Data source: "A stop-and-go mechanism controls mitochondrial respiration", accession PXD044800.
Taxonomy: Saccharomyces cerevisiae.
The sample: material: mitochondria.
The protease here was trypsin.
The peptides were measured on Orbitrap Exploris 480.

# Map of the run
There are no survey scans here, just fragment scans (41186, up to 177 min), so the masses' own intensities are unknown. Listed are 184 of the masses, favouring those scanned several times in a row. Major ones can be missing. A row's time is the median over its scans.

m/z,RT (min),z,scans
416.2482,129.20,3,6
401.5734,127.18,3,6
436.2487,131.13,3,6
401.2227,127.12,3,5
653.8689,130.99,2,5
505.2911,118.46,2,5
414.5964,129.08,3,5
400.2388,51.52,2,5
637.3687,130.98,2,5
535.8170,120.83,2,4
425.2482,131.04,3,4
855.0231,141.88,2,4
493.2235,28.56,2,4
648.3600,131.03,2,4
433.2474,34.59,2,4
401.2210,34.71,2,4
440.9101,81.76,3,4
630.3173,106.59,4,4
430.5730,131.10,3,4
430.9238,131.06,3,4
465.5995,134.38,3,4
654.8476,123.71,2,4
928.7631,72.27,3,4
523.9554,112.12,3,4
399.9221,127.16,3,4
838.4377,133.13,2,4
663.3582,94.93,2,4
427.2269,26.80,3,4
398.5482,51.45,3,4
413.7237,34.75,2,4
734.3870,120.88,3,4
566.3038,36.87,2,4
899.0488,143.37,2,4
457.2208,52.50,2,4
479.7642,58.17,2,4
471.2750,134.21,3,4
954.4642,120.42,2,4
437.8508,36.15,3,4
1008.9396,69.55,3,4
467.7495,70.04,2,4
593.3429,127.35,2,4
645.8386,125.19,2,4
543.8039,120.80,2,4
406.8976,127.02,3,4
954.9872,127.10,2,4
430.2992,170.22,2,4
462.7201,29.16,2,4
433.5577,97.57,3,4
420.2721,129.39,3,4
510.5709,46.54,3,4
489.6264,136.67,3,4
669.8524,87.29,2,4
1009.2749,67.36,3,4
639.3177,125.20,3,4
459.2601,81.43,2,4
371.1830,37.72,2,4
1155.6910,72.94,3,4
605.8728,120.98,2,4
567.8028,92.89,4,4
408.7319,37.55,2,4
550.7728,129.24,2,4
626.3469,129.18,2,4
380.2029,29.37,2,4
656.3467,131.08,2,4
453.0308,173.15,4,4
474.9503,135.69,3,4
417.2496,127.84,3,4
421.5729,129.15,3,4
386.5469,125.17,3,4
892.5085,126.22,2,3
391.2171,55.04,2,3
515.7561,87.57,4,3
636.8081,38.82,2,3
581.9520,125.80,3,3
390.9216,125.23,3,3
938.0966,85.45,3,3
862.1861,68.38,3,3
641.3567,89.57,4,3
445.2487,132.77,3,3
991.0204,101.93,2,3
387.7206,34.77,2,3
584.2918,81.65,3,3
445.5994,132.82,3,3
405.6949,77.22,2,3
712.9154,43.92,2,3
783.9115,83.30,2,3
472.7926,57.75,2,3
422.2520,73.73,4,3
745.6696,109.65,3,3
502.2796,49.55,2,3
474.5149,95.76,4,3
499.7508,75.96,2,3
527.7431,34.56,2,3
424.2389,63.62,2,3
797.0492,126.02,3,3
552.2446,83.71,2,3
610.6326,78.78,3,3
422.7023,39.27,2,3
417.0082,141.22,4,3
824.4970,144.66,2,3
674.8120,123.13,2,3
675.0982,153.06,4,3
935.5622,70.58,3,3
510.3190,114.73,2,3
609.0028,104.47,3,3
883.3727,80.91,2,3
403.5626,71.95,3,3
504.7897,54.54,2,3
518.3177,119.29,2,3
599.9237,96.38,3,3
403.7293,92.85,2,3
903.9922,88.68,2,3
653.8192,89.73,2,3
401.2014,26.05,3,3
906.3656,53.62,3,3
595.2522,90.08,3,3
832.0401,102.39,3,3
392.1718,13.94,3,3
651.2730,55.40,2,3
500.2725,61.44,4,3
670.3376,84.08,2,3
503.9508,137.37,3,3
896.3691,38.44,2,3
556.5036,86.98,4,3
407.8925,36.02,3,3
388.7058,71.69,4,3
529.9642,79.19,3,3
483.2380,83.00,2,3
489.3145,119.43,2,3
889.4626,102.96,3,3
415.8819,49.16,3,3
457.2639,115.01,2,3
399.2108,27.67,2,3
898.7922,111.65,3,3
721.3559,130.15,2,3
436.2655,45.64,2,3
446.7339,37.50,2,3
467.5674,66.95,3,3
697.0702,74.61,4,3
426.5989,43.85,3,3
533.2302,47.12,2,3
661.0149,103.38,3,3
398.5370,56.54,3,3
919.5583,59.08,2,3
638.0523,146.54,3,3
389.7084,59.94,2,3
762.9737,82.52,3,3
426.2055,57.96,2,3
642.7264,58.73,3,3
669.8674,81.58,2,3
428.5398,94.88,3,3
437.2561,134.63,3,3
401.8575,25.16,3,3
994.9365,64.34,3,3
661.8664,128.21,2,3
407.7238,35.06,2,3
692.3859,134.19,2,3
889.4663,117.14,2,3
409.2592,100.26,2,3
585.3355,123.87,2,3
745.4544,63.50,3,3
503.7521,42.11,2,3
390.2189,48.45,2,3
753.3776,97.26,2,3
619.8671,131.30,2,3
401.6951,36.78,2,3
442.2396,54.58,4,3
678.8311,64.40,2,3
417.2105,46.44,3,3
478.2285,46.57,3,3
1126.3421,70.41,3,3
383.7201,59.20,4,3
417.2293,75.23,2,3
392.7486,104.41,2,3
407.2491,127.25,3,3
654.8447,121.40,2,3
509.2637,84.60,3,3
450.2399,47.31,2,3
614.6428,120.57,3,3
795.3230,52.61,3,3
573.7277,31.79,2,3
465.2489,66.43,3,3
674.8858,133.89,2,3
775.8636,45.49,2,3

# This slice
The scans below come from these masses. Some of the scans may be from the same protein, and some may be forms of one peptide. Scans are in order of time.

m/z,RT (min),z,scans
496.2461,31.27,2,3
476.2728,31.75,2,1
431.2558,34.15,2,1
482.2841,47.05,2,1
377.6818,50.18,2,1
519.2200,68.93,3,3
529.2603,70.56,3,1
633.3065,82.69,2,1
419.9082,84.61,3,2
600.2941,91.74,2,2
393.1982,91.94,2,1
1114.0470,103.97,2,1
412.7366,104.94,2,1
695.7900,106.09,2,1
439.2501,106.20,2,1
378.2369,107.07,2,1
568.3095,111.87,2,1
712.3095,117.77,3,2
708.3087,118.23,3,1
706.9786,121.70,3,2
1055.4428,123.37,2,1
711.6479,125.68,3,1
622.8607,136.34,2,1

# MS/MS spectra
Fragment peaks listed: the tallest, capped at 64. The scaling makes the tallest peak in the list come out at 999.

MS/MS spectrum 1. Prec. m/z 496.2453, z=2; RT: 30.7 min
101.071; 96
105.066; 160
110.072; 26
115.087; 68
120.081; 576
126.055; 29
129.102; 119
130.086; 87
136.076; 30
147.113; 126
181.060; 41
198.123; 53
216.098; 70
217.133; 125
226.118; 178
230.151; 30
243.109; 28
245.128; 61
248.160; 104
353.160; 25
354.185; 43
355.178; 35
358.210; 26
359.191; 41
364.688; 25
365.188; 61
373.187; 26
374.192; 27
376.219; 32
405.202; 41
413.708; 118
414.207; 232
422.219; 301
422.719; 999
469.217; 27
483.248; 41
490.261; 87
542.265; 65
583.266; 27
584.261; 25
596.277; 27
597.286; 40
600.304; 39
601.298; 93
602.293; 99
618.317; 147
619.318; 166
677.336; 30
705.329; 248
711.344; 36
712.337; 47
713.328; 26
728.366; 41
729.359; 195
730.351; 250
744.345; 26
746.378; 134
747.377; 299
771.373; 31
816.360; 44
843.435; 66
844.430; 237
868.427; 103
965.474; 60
What each peak is:
  147.113 y1
  248.160 y2
  376.219 y3
  490.261 y4
  618.317 y5
  746.378 y6
  843.435 y7
  422.219 y7 2+
  245.128 b2
  373.187 b3
  129.102 y1-H2O
  130.086 y1-NH3
  230.151 y2-H2O
  358.210 y3-H2O
  359.191 y3-NH3
  600.304 y5-H2O
  601.298 y5-NH3
  728.366 y6-H2O
  729.359 y6-NH3
  364.688 y6-H2O 2+
  413.708 y7-NH3 2+
  355.178 b3-H2O
  217.133 a2
  596.277 internal-PQQNQ
  101.071 immonium Q
  120.081 immonium F
  365.188 y6-H2O 2+ isotope
  414.207 y7-NH3 2+ isotope
  422.719 y7 2+ isotope
  597.286 internal-PQQNQ isotope
  619.318 y5 isotope
  747.377 y6 isotope
Shortlist:
1) FPQQNQTK picked at isotope +1, 90%

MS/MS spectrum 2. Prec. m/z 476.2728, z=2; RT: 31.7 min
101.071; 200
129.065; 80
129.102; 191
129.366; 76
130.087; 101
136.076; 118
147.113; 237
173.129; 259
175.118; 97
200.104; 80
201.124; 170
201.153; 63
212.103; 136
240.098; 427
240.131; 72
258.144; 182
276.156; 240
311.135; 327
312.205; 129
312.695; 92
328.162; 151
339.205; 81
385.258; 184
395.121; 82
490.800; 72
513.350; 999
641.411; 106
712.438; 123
What each peak is:
  147.113 y1
  513.350 y4
  641.411 y5
  240.098 b2
  311.135 b3
  129.102 y1-H2O
  130.087 y1-NH3
  312.695 y5-NH3 2+
  212.103 a2
  200.104 internal-QA
  328.162 internal-QAQ
  339.205 internal-QPL
  101.071 immonium Q
Shortlist:
1) [Gln->pyro-Glu]-QQAQPLRK, 99%

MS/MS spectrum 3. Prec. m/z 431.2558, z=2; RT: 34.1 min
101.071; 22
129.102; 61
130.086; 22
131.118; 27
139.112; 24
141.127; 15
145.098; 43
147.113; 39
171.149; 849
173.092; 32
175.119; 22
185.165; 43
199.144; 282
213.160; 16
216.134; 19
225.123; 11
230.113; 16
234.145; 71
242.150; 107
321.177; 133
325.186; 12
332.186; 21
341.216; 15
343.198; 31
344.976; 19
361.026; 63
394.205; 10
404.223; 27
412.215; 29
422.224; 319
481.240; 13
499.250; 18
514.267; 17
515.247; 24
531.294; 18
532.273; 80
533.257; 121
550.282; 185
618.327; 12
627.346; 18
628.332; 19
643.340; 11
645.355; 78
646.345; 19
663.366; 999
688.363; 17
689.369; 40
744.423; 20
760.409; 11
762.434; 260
What each peak is:
  147.113 y1
  234.145 y2
  321.177 y3
  422.224 y4
  550.282 y5
  663.366 y6
  332.186 y6 2+
  762.434 y7
  199.144 b2
  129.102 y1-H2O
  130.086 y1-NH3
  216.134 y2-H2O
  532.273 y5-H2O
  533.257 y5-NH3
  645.355 y6-H2O
  646.345 y6-NH3
  744.423 y7-H2O
  171.149 a2
  185.165 internal-VL-CO
  213.160 internal-VL
  230.113 internal-QT
  242.150 internal-LQ
  325.186 internal-LQT-H2O
  341.216 internal-VLQ
  343.198 internal-LQT
  101.071 immonium Q
Shortlist:
1) VVLQTSSK, 99%

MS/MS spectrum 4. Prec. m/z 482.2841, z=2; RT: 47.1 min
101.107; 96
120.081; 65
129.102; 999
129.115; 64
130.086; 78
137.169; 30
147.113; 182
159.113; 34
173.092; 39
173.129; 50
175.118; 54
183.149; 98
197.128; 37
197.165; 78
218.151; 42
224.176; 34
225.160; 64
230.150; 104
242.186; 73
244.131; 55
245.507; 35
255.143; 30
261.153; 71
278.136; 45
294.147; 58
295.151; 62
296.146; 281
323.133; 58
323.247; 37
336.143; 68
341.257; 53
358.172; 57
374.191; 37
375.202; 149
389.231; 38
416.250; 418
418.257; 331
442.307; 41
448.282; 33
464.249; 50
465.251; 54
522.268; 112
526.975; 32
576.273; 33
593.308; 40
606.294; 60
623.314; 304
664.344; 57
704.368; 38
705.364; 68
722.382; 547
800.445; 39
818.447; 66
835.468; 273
What each peak is:
  147.113 y1
  261.153 y2
  375.202 y3
  522.268 y4
  623.314 y5
  722.382 y6
  835.468 y7
  242.186 b2
  341.257 b3
  442.307 b4
  129.102 y1-H2O
  130.086 y1-NH3
  244.131 y2-NH3
  358.172 y3-NH3
  606.294 y5-NH3
  704.368 y6-H2O
  705.364 y6-NH3
  818.447 y7-NH3
  224.176 b2-H2O
  225.160 b2-NH3
  323.247 b3-H2O
  101.107 a1
  120.081 immonium F
Shortlist:
1) KLVTFNNK, 99%

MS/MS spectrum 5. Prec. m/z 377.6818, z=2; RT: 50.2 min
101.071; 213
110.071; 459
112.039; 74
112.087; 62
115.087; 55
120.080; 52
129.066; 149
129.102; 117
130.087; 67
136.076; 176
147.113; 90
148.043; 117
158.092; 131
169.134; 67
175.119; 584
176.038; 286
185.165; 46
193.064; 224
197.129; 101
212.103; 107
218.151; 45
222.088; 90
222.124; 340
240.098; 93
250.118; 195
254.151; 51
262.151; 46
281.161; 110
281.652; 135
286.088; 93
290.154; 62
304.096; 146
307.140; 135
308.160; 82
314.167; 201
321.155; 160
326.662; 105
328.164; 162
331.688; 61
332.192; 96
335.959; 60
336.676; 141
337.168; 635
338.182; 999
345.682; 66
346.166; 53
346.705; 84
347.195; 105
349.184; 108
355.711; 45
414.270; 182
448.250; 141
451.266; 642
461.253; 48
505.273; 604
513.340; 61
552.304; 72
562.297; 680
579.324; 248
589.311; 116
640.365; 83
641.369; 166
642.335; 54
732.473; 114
What each peak is: none
Shortlist: no confident match

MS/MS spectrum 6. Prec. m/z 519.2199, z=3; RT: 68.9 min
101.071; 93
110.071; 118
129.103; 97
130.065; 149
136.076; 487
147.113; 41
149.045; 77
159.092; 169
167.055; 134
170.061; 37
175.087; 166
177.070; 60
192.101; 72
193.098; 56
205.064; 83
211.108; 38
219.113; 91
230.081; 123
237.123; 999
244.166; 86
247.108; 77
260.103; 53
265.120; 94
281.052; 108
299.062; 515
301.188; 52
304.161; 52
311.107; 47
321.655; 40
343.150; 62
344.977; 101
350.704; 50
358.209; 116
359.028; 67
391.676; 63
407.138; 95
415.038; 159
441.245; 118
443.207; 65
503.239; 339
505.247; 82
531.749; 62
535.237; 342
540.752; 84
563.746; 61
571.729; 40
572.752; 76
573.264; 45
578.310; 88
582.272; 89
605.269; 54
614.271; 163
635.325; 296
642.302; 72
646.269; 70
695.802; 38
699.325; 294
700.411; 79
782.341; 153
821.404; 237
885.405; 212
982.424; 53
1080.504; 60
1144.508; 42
What each peak is:
  304.161 y2
  343.150 y5 2+
  782.341 y6
  391.676 y6 2+
  982.424 y8
  571.729 y9 2+
  211.108 b2-NH3
  110.071 immonium H
  159.092 immonium W
Shortlist:
1) LNWC[Carbamidomethyl]AEPEHDER, 45%

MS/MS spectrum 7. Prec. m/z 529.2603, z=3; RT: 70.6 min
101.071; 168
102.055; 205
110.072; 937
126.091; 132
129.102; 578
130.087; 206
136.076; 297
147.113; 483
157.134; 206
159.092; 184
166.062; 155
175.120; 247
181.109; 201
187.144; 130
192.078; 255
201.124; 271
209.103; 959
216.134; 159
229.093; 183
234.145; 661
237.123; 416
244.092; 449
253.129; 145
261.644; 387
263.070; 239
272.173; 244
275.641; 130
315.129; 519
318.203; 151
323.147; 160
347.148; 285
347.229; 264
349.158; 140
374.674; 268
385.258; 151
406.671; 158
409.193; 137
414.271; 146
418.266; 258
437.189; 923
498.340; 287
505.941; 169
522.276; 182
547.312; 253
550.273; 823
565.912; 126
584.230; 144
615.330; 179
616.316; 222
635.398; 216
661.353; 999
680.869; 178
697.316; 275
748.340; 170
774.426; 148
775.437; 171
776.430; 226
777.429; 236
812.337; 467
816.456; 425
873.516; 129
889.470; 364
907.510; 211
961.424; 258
What each peak is:
  147.113 y1
  234.145 y2
  347.229 y3
  418.266 y4
  547.312 y5
  661.353 y6
  774.426 y7
  889.470 y8
  209.103 b2
  323.147 b3
  437.189 b4
  550.273 b5
  275.641 b5 2+
  697.316 b6
  349.158 b6 2+
  812.337 b7
  406.671 b7 2+
  129.102 y1-H2O
  130.087 y1-NH3
  216.134 y2-H2O
  201.124 y4-NH3 2+
  748.340 b7-CH4SO
  181.109 a2
  409.193 a4
  522.276 a5
  229.093 internal-NN
  244.092 internal-NE
  263.070 internal-M[Oxidation]D
  315.129 internal-NEA
  102.055 immonium E
  110.072 immonium H
Shortlist:
1) AHNNIM[Oxidation]DINEAISK, 99%

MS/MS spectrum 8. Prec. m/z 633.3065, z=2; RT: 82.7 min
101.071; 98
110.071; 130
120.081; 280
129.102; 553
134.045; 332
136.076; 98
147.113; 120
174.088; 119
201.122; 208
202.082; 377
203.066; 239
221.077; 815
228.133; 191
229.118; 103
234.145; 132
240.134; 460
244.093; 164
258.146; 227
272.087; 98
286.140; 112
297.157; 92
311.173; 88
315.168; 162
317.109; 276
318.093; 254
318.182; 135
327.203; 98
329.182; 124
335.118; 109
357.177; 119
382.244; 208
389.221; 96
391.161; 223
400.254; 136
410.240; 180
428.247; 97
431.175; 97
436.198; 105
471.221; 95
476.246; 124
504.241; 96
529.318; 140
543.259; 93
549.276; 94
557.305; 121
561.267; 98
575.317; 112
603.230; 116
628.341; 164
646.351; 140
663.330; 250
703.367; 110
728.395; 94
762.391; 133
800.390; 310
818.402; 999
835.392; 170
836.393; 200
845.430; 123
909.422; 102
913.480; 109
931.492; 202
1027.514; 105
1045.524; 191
What each peak is:
  134.045 y1
  221.077 y2
  335.118 y3
  258.146 b2
  315.168 b3
  428.247 b4
  575.317 b5
  646.351 b6
  703.367 b7
  818.402 b8
  931.492 b9
  1045.524 b10
  203.066 y2-H2O
  317.109 y3-H2O
  318.093 y3-NH3
  431.175 y4-NH3
  603.230 y6-NH3
  240.134 b2-H2O
  297.157 b3-H2O
  410.240 b4-H2O
  557.305 b5-H2O
  628.341 b6-H2O
  800.390 b8-H2O
  913.480 b9-H2O
  1027.514 b10-H2O
  400.254 a4
  174.088 internal-NS-CO
  201.122 internal-DI-CO
  202.082 internal-NS
  228.133 internal-IN
  229.118 internal-DI
  244.093 internal-AGD
  286.140 internal-GDI
  318.182 internal-GIF
  357.177 internal-AGDI
  391.161 internal-FAGD
  120.081 immonium F
Shortlist:
1) EKGIFAGDINSD, 99%

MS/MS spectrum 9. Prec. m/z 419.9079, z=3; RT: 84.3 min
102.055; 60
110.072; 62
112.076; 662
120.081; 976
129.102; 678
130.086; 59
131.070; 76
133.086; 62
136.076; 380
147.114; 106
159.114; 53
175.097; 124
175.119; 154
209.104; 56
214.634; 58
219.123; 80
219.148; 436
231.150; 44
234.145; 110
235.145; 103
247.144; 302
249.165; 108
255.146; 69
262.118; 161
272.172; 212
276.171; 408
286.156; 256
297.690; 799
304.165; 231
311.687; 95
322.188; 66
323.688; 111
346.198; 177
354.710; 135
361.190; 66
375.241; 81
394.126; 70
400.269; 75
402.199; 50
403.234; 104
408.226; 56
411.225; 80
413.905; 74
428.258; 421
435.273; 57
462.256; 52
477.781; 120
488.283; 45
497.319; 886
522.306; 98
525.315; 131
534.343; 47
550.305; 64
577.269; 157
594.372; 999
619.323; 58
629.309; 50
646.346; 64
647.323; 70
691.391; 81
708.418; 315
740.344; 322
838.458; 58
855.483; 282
What each peak is:
  175.119 y1
  272.172 y2
  400.269 y3
  497.319 y4
  249.165 y4 2+
  594.372 y5
  297.690 y5 2+
  708.418 y6
  354.710 y6 2+
  855.483 y7
  477.781 y8 2+
  304.165 b2
  403.234 b3
  550.305 b4
  255.146 y2-NH3
  691.391 y6-NH3
  346.198 y6-NH3 2+
  838.458 y7-NH3
  286.156 b2-H2O
  647.323 b5-NH3
  129.102 a1
  276.171 a2
  375.241 a3
  522.306 a4
  413.905 p-H2O 3+
  219.148 internal-FV-CO
  247.144 internal-FV
  262.118 internal-FN
  361.190 internal-VFN
  120.081 immonium F
Shortlist:
1) [Formyl]-KFVFNPPKPR, 25%
2) K[Formyl]FVFNPPKPR, 5%
Same sequence; the site is what is uncertain.

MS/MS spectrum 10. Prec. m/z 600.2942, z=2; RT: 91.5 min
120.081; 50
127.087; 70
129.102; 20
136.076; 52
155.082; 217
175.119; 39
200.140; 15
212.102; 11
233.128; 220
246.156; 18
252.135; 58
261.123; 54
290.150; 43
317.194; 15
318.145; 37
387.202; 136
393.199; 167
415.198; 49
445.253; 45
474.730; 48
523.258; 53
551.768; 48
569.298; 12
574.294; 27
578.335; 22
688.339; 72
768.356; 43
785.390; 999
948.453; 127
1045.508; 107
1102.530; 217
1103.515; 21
What each peak is:
  175.119 y1
  246.156 y2
  317.194 y3
  445.253 y4
  574.294 y5
  688.339 y6
  785.390 y7
  393.199 y7 2+
  948.453 y8
  474.730 y8 2+
  1045.508 y9
  523.258 y9 2+
  1102.530 y10
  551.768 y10 2+
  155.082 b2
  252.135 b3
  415.198 b4
  127.087 a2
  387.202 a4
  212.102 internal-PN
  233.128 internal-PY-CO
  261.123 internal-PY
  318.145 internal-GPY
  136.076 immonium Y
Shortlist:
1) PGPYPNEQAAR, 99%

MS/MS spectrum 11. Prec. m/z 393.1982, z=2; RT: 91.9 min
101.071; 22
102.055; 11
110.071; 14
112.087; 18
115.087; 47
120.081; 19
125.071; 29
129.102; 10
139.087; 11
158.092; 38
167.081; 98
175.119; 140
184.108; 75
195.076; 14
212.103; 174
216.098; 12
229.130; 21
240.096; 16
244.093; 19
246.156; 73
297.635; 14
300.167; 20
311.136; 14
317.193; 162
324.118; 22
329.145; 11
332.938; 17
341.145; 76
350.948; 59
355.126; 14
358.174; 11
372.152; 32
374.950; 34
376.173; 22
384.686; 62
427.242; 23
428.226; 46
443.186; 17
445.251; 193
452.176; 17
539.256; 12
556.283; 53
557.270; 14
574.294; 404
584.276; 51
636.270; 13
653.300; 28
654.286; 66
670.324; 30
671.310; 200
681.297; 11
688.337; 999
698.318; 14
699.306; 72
Against scan 10, the neutral mass is about 414.19 Da lighter. Recurring here: scan 10's y1, y2, y3, y4, y5 and y6.
What each peak is:
  175.119 y1
  246.156 y2
  317.193 y3
  445.251 y4
  574.294 y5
  688.337 y6
  212.103 b2
  341.145 b3
  158.092 y1-NH3
  229.130 y2-NH3
  300.167 y3-NH3
  427.242 y4-H2O
  428.226 y4-NH3
  556.283 y5-H2O
  557.270 y5-NH3
  670.324 y6-H2O
  671.310 y6-NH3
  195.076 b2-NH3
  324.118 b3-NH3
  452.176 b4-NH3
  184.108 a2
  384.686 p-NH3 2+
  216.098 internal-NE-CO
  244.093 internal-NE
  311.136 internal-EQA-H2O
  329.145 internal-EQA
  372.152 internal-NEQ
  443.186 internal-NEQA
  101.071 immonium Q
  102.055 immonium E
  112.087 immonium R-NH3
Shortlist:
1) PNEQAAR, 99%

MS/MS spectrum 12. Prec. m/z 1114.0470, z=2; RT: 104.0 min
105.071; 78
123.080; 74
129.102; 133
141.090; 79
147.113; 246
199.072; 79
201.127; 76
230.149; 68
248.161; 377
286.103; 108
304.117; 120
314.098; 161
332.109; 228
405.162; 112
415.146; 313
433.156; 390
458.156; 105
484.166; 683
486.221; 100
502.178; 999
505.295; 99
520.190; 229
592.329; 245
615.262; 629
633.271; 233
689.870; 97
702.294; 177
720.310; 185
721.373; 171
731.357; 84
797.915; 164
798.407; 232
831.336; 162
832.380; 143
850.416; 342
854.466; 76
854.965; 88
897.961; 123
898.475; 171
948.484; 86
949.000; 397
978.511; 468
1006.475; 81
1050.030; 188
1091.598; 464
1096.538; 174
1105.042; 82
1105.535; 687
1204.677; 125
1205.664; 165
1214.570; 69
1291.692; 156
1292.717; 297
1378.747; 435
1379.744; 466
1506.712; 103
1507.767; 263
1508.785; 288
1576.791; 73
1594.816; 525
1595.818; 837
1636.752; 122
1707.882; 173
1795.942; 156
What each peak is:
  147.113 y1
  248.161 y2
  505.295 y5
  592.329 y6
  721.373 y7
  850.416 y8
  978.511 y9
  1091.598 y10
  1204.677 y11
  1291.692 y12
  1378.747 y13
  689.870 y13 2+
  1507.767 y14
  1594.816 y15
  797.915 y15 2+
  1707.882 y16
  854.466 y16 2+
  897.961 y17 2+
  948.484 y18 2+
  332.109 b3
  433.156 b4
  520.190 b5
  633.271 b6
  720.310 b7
  1506.712 b14
  129.102 y1-H2O
  230.149 y2-H2O
  1576.791 y15-H2O
  199.072 b2-H2O
  314.098 b3-H2O
  415.146 b4-H2O
  502.178 b5-H2O
  615.262 b6-H2O
  702.294 b7-H2O
  831.336 b8-H2O
  304.117 a3
  405.162 a4
  1105.042 p-H2O 2+
  1105.535 p-NH3 2+
  854.965 y16 2+ isotope
  1379.744 y13 isotope
  1595.818 y15 isotope
Shortlist:
1) [Acetyl]-SSDTSLSESSLLKEESGSLTK, 99%

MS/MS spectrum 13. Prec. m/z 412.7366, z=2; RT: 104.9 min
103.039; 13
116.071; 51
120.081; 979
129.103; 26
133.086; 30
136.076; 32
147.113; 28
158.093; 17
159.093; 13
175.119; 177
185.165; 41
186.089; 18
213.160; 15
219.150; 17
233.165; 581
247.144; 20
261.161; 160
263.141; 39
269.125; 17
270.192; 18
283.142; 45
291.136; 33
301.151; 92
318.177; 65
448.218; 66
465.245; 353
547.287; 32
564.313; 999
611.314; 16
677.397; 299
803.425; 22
What each peak is:
  147.113 y1
  318.177 y3
  677.397 y6
  564.313 b5
  129.103 y1-H2O
  301.151 y3-NH3
  185.165 internal-LV-CO
  213.160 internal-LV
  233.165 internal-FL-CO
  261.161 internal-FL
  120.081 immonium F
Shortlist:
1) FFLVGNK, 45%
2) FLFVGNK, 35%
The order of two neighbouring residues is in doubt.

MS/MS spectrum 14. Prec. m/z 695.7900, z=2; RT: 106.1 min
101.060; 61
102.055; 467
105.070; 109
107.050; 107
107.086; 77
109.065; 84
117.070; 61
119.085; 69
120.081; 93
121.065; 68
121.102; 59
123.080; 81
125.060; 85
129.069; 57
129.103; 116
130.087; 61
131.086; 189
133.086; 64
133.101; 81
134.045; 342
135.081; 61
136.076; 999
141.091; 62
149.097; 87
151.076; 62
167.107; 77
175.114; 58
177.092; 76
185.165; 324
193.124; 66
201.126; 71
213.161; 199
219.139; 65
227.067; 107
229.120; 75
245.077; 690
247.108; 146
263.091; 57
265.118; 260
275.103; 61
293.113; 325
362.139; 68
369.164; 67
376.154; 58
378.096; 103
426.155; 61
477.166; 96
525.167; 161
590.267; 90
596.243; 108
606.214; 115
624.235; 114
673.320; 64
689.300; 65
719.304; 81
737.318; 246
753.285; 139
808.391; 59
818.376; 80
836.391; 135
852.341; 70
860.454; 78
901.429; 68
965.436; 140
What each peak is:
  134.045 y1
  263.091 y2
  426.155 y3
  213.161 b2
  737.318 b6
  836.391 b7
  965.436 b8
  245.077 y2-H2O
  673.320 b6-CH4SO
  719.304 b6-H2O
  818.376 b7-H2O
  185.165 a2
  808.391 a7
  201.126 internal-VE-CO
  229.120 internal-VE
  265.118 internal-EY-CO
  275.103 internal-EY-H2O
  293.113 internal-EY
  362.139 internal-DM[Oxidation]V
  376.154 internal-M[Oxidation]VE
  378.096 internal-DDM[Oxidation]
  477.166 internal-DDM[Oxidation]V
  525.167 internal-FDDM[Oxidation]
  102.055 immonium E
  120.081 immonium F
  136.076 immonium Y
Shortlist:
1) VLFDDM[Oxidation]VEYED, 99%

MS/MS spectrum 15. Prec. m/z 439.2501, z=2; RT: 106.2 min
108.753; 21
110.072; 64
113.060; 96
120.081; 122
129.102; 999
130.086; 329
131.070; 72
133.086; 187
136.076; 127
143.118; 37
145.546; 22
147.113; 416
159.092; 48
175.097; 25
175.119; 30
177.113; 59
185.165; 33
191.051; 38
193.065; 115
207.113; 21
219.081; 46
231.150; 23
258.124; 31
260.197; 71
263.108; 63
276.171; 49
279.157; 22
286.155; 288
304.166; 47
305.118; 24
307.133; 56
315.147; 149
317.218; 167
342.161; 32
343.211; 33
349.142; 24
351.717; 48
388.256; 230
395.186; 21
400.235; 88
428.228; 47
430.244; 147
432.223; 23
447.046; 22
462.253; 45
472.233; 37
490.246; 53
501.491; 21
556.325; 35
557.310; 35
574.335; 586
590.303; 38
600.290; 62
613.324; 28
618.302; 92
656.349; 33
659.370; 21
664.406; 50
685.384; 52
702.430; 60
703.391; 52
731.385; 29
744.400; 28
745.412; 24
What each peak is:
  147.113 y1
  260.197 y2
  317.218 y3
  388.256 y4
  574.335 y5
  702.430 y6
  351.717 y6 2+
  304.166 b2
  490.246 b3
  618.302 b5
  731.385 b6
  129.102 y1-H2O
  130.086 y1-NH3
  557.310 y5-NH3
  279.157 y5-NH3 2+
  286.155 b2-H2O
  472.233 b3-H2O
  600.290 b5-H2O
  276.171 a2
  462.253 a3
  703.391 a6
  430.244 p-H2O 2+
  258.124 internal-WA
  315.147 internal-WAG
  428.228 internal-WAGI
  120.081 immonium F
  159.092 immonium W
Shortlist:
1) [Formyl]-FKWAGIK, 90%

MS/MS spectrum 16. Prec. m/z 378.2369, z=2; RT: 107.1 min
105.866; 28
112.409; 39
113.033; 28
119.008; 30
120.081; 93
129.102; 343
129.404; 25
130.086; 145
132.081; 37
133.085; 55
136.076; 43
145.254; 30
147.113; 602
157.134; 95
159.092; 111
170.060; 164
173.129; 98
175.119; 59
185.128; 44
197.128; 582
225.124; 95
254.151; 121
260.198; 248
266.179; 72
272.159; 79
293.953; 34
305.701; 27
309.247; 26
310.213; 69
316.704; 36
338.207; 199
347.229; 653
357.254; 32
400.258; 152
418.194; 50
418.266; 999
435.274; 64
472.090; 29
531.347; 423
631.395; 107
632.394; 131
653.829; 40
What each peak is:
  147.113 y1
  260.198 y2
  418.266 y4
  531.347 y5
  266.179 y5 2+
  225.124 b2
  338.207 b3
  129.102 y1-H2O
  130.086 y1-NH3
  400.258 y4-H2O
  197.128 a2
  310.213 a3
  254.151 internal-LTG-H2O
  272.159 internal-LTG
Shortlist:
1) [Gln->pyro-Glu]-QLLTGLK, 90%

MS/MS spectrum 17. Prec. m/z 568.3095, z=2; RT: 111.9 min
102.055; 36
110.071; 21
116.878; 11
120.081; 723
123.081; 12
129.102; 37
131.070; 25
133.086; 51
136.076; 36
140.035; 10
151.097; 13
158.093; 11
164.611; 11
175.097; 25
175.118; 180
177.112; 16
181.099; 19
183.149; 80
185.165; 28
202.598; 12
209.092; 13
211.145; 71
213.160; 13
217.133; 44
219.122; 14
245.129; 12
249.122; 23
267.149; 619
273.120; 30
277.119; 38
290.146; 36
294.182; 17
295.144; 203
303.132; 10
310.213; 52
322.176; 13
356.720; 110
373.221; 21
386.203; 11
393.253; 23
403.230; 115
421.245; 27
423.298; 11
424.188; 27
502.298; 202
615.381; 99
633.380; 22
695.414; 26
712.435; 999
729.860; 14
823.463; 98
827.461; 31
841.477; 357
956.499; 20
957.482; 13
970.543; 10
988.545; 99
What each peak is:
  175.118 y1
  290.146 y2
  403.230 y3
  502.298 y4
  615.381 y5
  712.435 y6
  356.720 y6 2+
  841.477 y7
  421.245 y7 2+
  988.545 y8
  295.144 b2
  424.188 b3
  158.093 y1-NH3
  273.120 y2-NH3
  386.203 y3-NH3
  695.414 y6-NH3
  823.463 y7-H2O
  970.543 y8-H2O
  267.149 a2
  183.149 internal-PI-CO
  185.165 internal-IV-CO
  211.145 internal-PI
  213.160 internal-IV
  249.122 internal-FE-CO
  277.119 internal-FE
  310.213 internal-PIV
  423.298 internal-PIVI
  102.055 immonium E
  120.081 immonium F
Shortlist:
1) FFEPIVIDR, 99%

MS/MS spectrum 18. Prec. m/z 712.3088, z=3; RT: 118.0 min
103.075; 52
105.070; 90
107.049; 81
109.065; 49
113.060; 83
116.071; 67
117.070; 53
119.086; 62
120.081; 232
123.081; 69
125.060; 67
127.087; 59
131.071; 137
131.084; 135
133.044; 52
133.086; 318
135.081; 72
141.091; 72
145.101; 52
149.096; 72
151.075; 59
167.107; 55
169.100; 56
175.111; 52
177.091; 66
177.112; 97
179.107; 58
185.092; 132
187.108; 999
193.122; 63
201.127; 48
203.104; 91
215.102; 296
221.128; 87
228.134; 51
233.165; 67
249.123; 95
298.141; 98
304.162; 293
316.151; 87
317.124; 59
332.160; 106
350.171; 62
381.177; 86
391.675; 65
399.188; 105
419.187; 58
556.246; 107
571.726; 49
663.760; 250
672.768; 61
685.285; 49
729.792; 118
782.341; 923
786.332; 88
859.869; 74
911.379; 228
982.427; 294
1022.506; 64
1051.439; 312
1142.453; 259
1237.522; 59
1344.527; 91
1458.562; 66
What each peak is:
  304.162 y2
  419.187 y3
  556.246 y4
  685.285 y5
  782.341 y6
  391.675 y6 2+
  911.379 y7
  982.427 y8
  1142.453 y9
  571.726 y9 2+
  1344.527 y10
  672.768 y10 2+
  1458.562 y11
  729.792 y11 2+
  786.332 y12 2+
  859.869 y13 2+
  215.102 b2
  316.151 b3
  663.760 y10-H2O 2+
  298.141 b3-H2O
  399.188 b4-H2O
  187.108 a2
  185.092 internal-TT-H2O
  203.104 internal-TT
  221.128 internal-TF-CO
  228.134 internal-LN
  249.123 internal-TF
  317.124 internal-NW[Oxidation]
  332.160 internal-TTF-H2O
  350.171 internal-TTF
  120.081 immonium F
  133.044 immonium C(cam)
Shortlist:
1) DVTTFLNW[Oxidation]C[Carbamidomethyl]AEPEHDER, 90%

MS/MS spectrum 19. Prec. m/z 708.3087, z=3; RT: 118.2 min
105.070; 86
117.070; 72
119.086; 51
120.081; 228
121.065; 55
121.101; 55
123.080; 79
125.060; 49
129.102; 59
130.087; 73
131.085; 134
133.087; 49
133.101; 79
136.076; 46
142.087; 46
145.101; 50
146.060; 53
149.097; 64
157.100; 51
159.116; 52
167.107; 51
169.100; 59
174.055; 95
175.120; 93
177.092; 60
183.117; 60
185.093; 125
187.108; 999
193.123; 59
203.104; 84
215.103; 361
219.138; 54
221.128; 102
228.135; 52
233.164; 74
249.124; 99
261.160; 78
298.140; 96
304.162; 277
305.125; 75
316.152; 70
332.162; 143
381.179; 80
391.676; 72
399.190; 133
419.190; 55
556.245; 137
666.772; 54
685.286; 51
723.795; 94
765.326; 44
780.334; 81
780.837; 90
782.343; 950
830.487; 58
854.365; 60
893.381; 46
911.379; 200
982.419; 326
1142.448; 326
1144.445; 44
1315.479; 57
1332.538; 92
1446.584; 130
Relative to scan 18, the neutral mass is about 12.00 Da lighter. Recurring here: that scan's y3, y4, y5, y6, y6 2+, y7, y8 and y9. Moved by the same mass, divided by the ion's charge: that scan's y10 to 1332.538, y10 2+ to 666.772, y11 to 1446.584, y11 2+ to 723.795, y12 2+ to 780.334.
What each peak is:
  175.120 y1
  304.162 y2
  419.190 y3
  556.245 y4
  685.286 y5
  782.343 y6
  391.676 y6 2+
  911.379 y7
  982.419 y8
  1142.448 y9
  1332.538 y10
  666.772 y10 2+
  1446.584 y11
  723.795 y11 2+
  780.334 y12 2+
  215.103 b2
  316.152 b3
  765.326 y6-NH3
  893.381 y7-H2O
  1315.479 y10-NH3
  298.140 b3-H2O
  399.190 b4-H2O
  187.108 a2
  185.093 internal-TT-H2O
  203.104 internal-TT
  221.128 internal-TF-CO
  228.135 internal-LN
  233.164 internal-FL-CO
  249.124 internal-TF
  261.160 internal-FL
  305.125 internal-NW[Trp->Kynurenin]
  120.081 immonium F
  780.837 y12 2+ isotope
Shortlist:
1) DVTTFLNW[Trp->Kynurenin]C[Carbamidomethyl]AEPEHDER, 90%

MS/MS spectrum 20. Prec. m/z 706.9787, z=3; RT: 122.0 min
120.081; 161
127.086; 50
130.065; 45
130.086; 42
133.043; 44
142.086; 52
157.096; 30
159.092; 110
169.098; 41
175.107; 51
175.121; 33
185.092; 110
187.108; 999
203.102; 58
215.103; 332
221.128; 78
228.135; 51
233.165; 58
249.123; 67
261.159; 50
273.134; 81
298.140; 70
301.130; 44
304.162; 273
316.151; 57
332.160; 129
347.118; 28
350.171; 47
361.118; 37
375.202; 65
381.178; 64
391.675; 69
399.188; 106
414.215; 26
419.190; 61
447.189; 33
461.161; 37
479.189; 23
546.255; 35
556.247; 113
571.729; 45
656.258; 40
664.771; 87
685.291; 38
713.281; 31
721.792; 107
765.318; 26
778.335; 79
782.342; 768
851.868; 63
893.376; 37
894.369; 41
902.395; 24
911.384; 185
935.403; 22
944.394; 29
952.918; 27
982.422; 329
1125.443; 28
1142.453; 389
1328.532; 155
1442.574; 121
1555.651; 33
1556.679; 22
Compared with scan 19, the neutral mass is about 3.99 Da lighter. Shared peaks include scan 19's y3, y4, y5, y6, y6 2+, y7, y8 and y9. Shifted by that mass, divided by the ion's charge: that scan's y10 to 1328.532, y10 2+ to 664.771, y11 to 1442.574, y11 2+ to 721.792, y12 2+ to 778.335.
What each peak is:
  175.121 y1
  304.162 y2
  419.190 y3
  556.247 y4
  685.291 y5
  782.342 y6
  391.675 y6 2+
  911.384 y7
  982.422 y8
  1142.453 y9
  571.729 y9 2+
  1328.532 y10
  664.771 y10 2+
  1442.574 y11
  721.792 y11 2+
  1555.651 y12
  778.335 y12 2+
  851.868 y13 2+
  902.395 y14 2+
  952.918 y15 2+
  215.103 b2
  316.151 b3
  765.318 y6-NH3
  893.376 y7-H2O
  447.189 y7-H2O 2+
  656.258 y10-NH3 2+
  713.281 y11-NH3 2+
  944.394 y15-NH3 2+
  298.140 b3-H2O
  399.188 b4-H2O
  546.255 b5-H2O
  187.108 a2
  175.107 internal-TT-CO
  185.092 internal-TT-H2O
  203.102 internal-TT
  221.128 internal-TF-CO
  228.135 internal-LN
  233.165 internal-FL-CO
  249.123 internal-TF
  261.159 internal-FL
  273.134 internal-NW-CO
  301.130 internal-NW
  332.160 internal-TTF-H2O
  347.118 internal-WC[Carbamidomethyl]
  350.171 internal-TTF
  361.118 internal-C[Carbamidomethyl]AE
  375.202 internal-FLN
  414.215 internal-LNW
  461.161 internal-NWC[Carbamidomethyl]
  479.189 internal-PEHD
  120.081 immonium F
  133.043 immonium C(cam)
  159.092 immonium W
Shortlist:
1) DVTTFLNWC[Carbamidomethyl]AEPEHDER, 99%

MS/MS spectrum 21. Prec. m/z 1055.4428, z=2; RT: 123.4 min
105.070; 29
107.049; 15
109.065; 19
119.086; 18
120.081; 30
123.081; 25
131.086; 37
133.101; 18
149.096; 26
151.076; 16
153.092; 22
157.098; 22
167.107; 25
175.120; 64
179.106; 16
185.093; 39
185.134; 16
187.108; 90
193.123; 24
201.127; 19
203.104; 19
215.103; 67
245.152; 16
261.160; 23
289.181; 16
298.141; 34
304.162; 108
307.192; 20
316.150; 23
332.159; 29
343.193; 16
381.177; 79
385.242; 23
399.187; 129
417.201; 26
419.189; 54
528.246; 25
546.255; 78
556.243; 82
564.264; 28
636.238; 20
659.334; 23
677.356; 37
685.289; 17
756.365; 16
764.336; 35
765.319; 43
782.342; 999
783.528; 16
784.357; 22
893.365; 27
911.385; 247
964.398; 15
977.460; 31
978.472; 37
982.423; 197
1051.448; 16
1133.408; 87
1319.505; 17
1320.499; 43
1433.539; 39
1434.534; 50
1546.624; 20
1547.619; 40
Against scan 20, this peptide measures about 9.04 Da lighter. Recurring here: that scan's y1, y2, y3, y4, y5, y6, y7 and y8. Moved by the same mass: scan 20's y9 to 1133.408, y10 to 1319.505, y11 to 1433.539, y12 to 1546.624.
What each peak is:
  175.120 y1
  304.162 y2
  419.189 y3
  556.243 y4
  685.289 y5
  782.342 y6
  911.385 y7
  982.423 y8
  1133.408 y9
  1319.505 y10
  1433.539 y11
  1546.624 y12
  215.103 b2
  316.150 b3
  417.201 b4
  564.264 b5
  677.356 b6
  764.336 y6-H2O
  765.319 y6-NH3
  298.141 b3-H2O
  399.187 b4-H2O
  546.255 b5-H2O
  659.334 b6-H2O
  187.108 a2
  185.093 internal-TT-H2O
  203.104 internal-TT
  261.160 internal-FL
  120.081 immonium F
  1434.534 y11 isotope
Shortlist:
1) DVTTFLNWC[Trioxidation]AEPEHDER, 90%

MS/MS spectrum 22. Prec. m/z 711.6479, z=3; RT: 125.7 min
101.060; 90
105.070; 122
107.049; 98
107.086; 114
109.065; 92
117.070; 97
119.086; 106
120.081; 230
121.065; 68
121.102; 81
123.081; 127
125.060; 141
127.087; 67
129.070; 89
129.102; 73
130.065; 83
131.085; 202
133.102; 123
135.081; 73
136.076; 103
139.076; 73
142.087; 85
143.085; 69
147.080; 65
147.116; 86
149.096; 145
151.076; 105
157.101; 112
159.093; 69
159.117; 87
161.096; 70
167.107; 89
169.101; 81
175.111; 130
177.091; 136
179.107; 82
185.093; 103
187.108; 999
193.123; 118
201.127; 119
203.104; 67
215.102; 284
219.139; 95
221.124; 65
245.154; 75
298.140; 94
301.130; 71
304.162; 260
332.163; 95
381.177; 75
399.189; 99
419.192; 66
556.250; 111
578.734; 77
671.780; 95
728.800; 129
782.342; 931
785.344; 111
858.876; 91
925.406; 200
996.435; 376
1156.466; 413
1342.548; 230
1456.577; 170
Compared with scan 20, this peptide measures about 14.01 Da heavier. Recurring here: that scan's b2, y2, y3, y4 and y6. Moved by the same mass, divided by the ion's charge: scan 20's y7 to 925.406, y8 to 996.435, y9 to 1156.466, y9 2+ to 578.734, y10 to 1342.548.
What each peak is:
  304.162 y2
  419.192 y3
  556.250 y4
  782.342 y6
  925.406 y7
  996.435 y8
  1156.466 y9
  578.734 y9 2+
  1342.548 y10
  671.780 y10 2+
  1456.577 y11
  728.800 y11 2+
  785.344 y12 2+
  858.876 y13 2+
  215.102 b2
  298.140 b3-H2O
  399.189 b4-H2O
  187.108 a2
  185.093 internal-TT-H2O
  203.104 internal-TT
  301.130 internal-NW
  120.081 immonium F
  159.093 immonium W
Shortlist:
1) DVTTFLNWC[Carbamidomethyl]AE[Methyl]PEHDER, 90%

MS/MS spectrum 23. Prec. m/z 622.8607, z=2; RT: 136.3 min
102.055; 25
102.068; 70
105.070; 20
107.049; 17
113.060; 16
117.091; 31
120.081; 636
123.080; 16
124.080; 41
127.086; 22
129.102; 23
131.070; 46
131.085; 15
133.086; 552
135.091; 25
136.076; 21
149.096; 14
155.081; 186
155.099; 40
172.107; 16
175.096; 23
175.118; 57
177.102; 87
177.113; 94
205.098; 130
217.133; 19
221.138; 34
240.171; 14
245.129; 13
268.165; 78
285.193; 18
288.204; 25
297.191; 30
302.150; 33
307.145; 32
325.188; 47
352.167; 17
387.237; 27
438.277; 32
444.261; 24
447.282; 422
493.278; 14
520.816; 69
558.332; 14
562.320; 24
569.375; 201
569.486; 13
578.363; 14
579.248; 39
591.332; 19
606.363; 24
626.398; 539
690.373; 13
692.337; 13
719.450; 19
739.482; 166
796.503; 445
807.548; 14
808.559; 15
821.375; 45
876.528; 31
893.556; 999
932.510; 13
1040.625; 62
What each peak is:
  175.118 y1
  288.204 y2
  569.375 y5
  626.398 y6
  739.482 y7
  796.503 y8
  893.556 y9
  447.282 y9 2+
  1040.625 y10
  520.816 y10 2+
  205.098 b2
  352.167 b3
  876.528 y9-NH3
  177.102 a2
  127.086 internal-PG-CO
  155.081 internal-PG
  217.133 internal-FP-CO
  245.129 internal-FP
  268.165 internal-PGL
  302.150 internal-FPG
  325.188 internal-PGLG
  493.278 internal-PGLGPA
  120.081 immonium F
Shortlist:
1) GFFPGLGPALLR, 99%

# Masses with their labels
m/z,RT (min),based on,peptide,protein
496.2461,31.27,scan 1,FPQQNQTK picked at isotope +1,COX12
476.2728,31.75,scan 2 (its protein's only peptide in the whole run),[Gln->pyro-Glu]-QQAQPLRK,VRG4 (rests on one peptide)
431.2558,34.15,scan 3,VVLQTSSK,CRC1
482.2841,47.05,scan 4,KLVTFNNK,CRC1
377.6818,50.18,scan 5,not assigned,-
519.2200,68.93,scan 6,LNWC[Carbamidomethyl]AEPEHDER (only a guess),"CYT1, if the peptide is right"
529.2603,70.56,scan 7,AHNNIM[Oxidation]DINEAISK,MRPS8
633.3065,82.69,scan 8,EKGIFAGDINSD,COX12
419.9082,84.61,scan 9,[Formyl]-KFVFNPPKPR (only a guess),"CYT1, if the peptide is right"
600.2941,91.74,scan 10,PGPYPNEQAAR,CYT1
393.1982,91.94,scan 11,PNEQAAR,CYT1
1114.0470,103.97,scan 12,[Acetyl]-SSDTSLSESSLLKEESGSLTK,CRC1
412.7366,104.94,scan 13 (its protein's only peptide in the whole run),FFLVGNK (only a guess),"YPT11, if the peptide is right (rests on one peptide)"
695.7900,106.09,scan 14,VLFDDM[Oxidation]VEYED,CYT1
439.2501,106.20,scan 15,[Formyl]-FKWAGIK,CYT1
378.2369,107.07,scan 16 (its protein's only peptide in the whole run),[Gln->pyro-Glu]-QLLTGLK,DUN1 (rests on one peptide)
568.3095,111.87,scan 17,FFEPIVIDR,ECM19
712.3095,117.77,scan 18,DVTTFLNW[Oxidation]C[Carbamidomethyl]AEPEHDER,CYT1
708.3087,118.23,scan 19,DVTTFLNW[Trp->Kynurenin]C[Carbamidomethyl]AEPEHDER,CYT1
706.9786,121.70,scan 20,DVTTFLNWC[Carbamidomethyl]AEPEHDER,CYT1
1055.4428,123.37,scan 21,DVTTFLNWC[Trioxidation]AEPEHDER,CYT1
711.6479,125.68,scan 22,DVTTFLNWC[Carbamidomethyl]AE[Methyl]PEHDER,CYT1
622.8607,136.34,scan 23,GFFPGLGPALLR,CRC1

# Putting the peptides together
- Scans 1 and 8: 2 peptides of Cytochrome c oxidase subunit 12, mitochondrial (COX12, Q01519). These scans cover residues 18-25 and 72-83 of its 83 residues.
- Scans 3, 4, 12 and 23: 4 peptides of Mitochondrial carnitine carrier (CRC1, Q12289). These scans cover residues 2-22, 125-132, 167-174 and 292-303 of its 327 residues.
- Scans 10, 11, 14, 15, 18, 19, 20, 21 and 22: 5 peptides of Cytochrome c1, heme protein, mitochondrial (CYT1, P07143). These scans cover residues 156-166, 228-238, 250-266 and 290-296 of its 309 residues. Scans 6 and 9 may belong here too.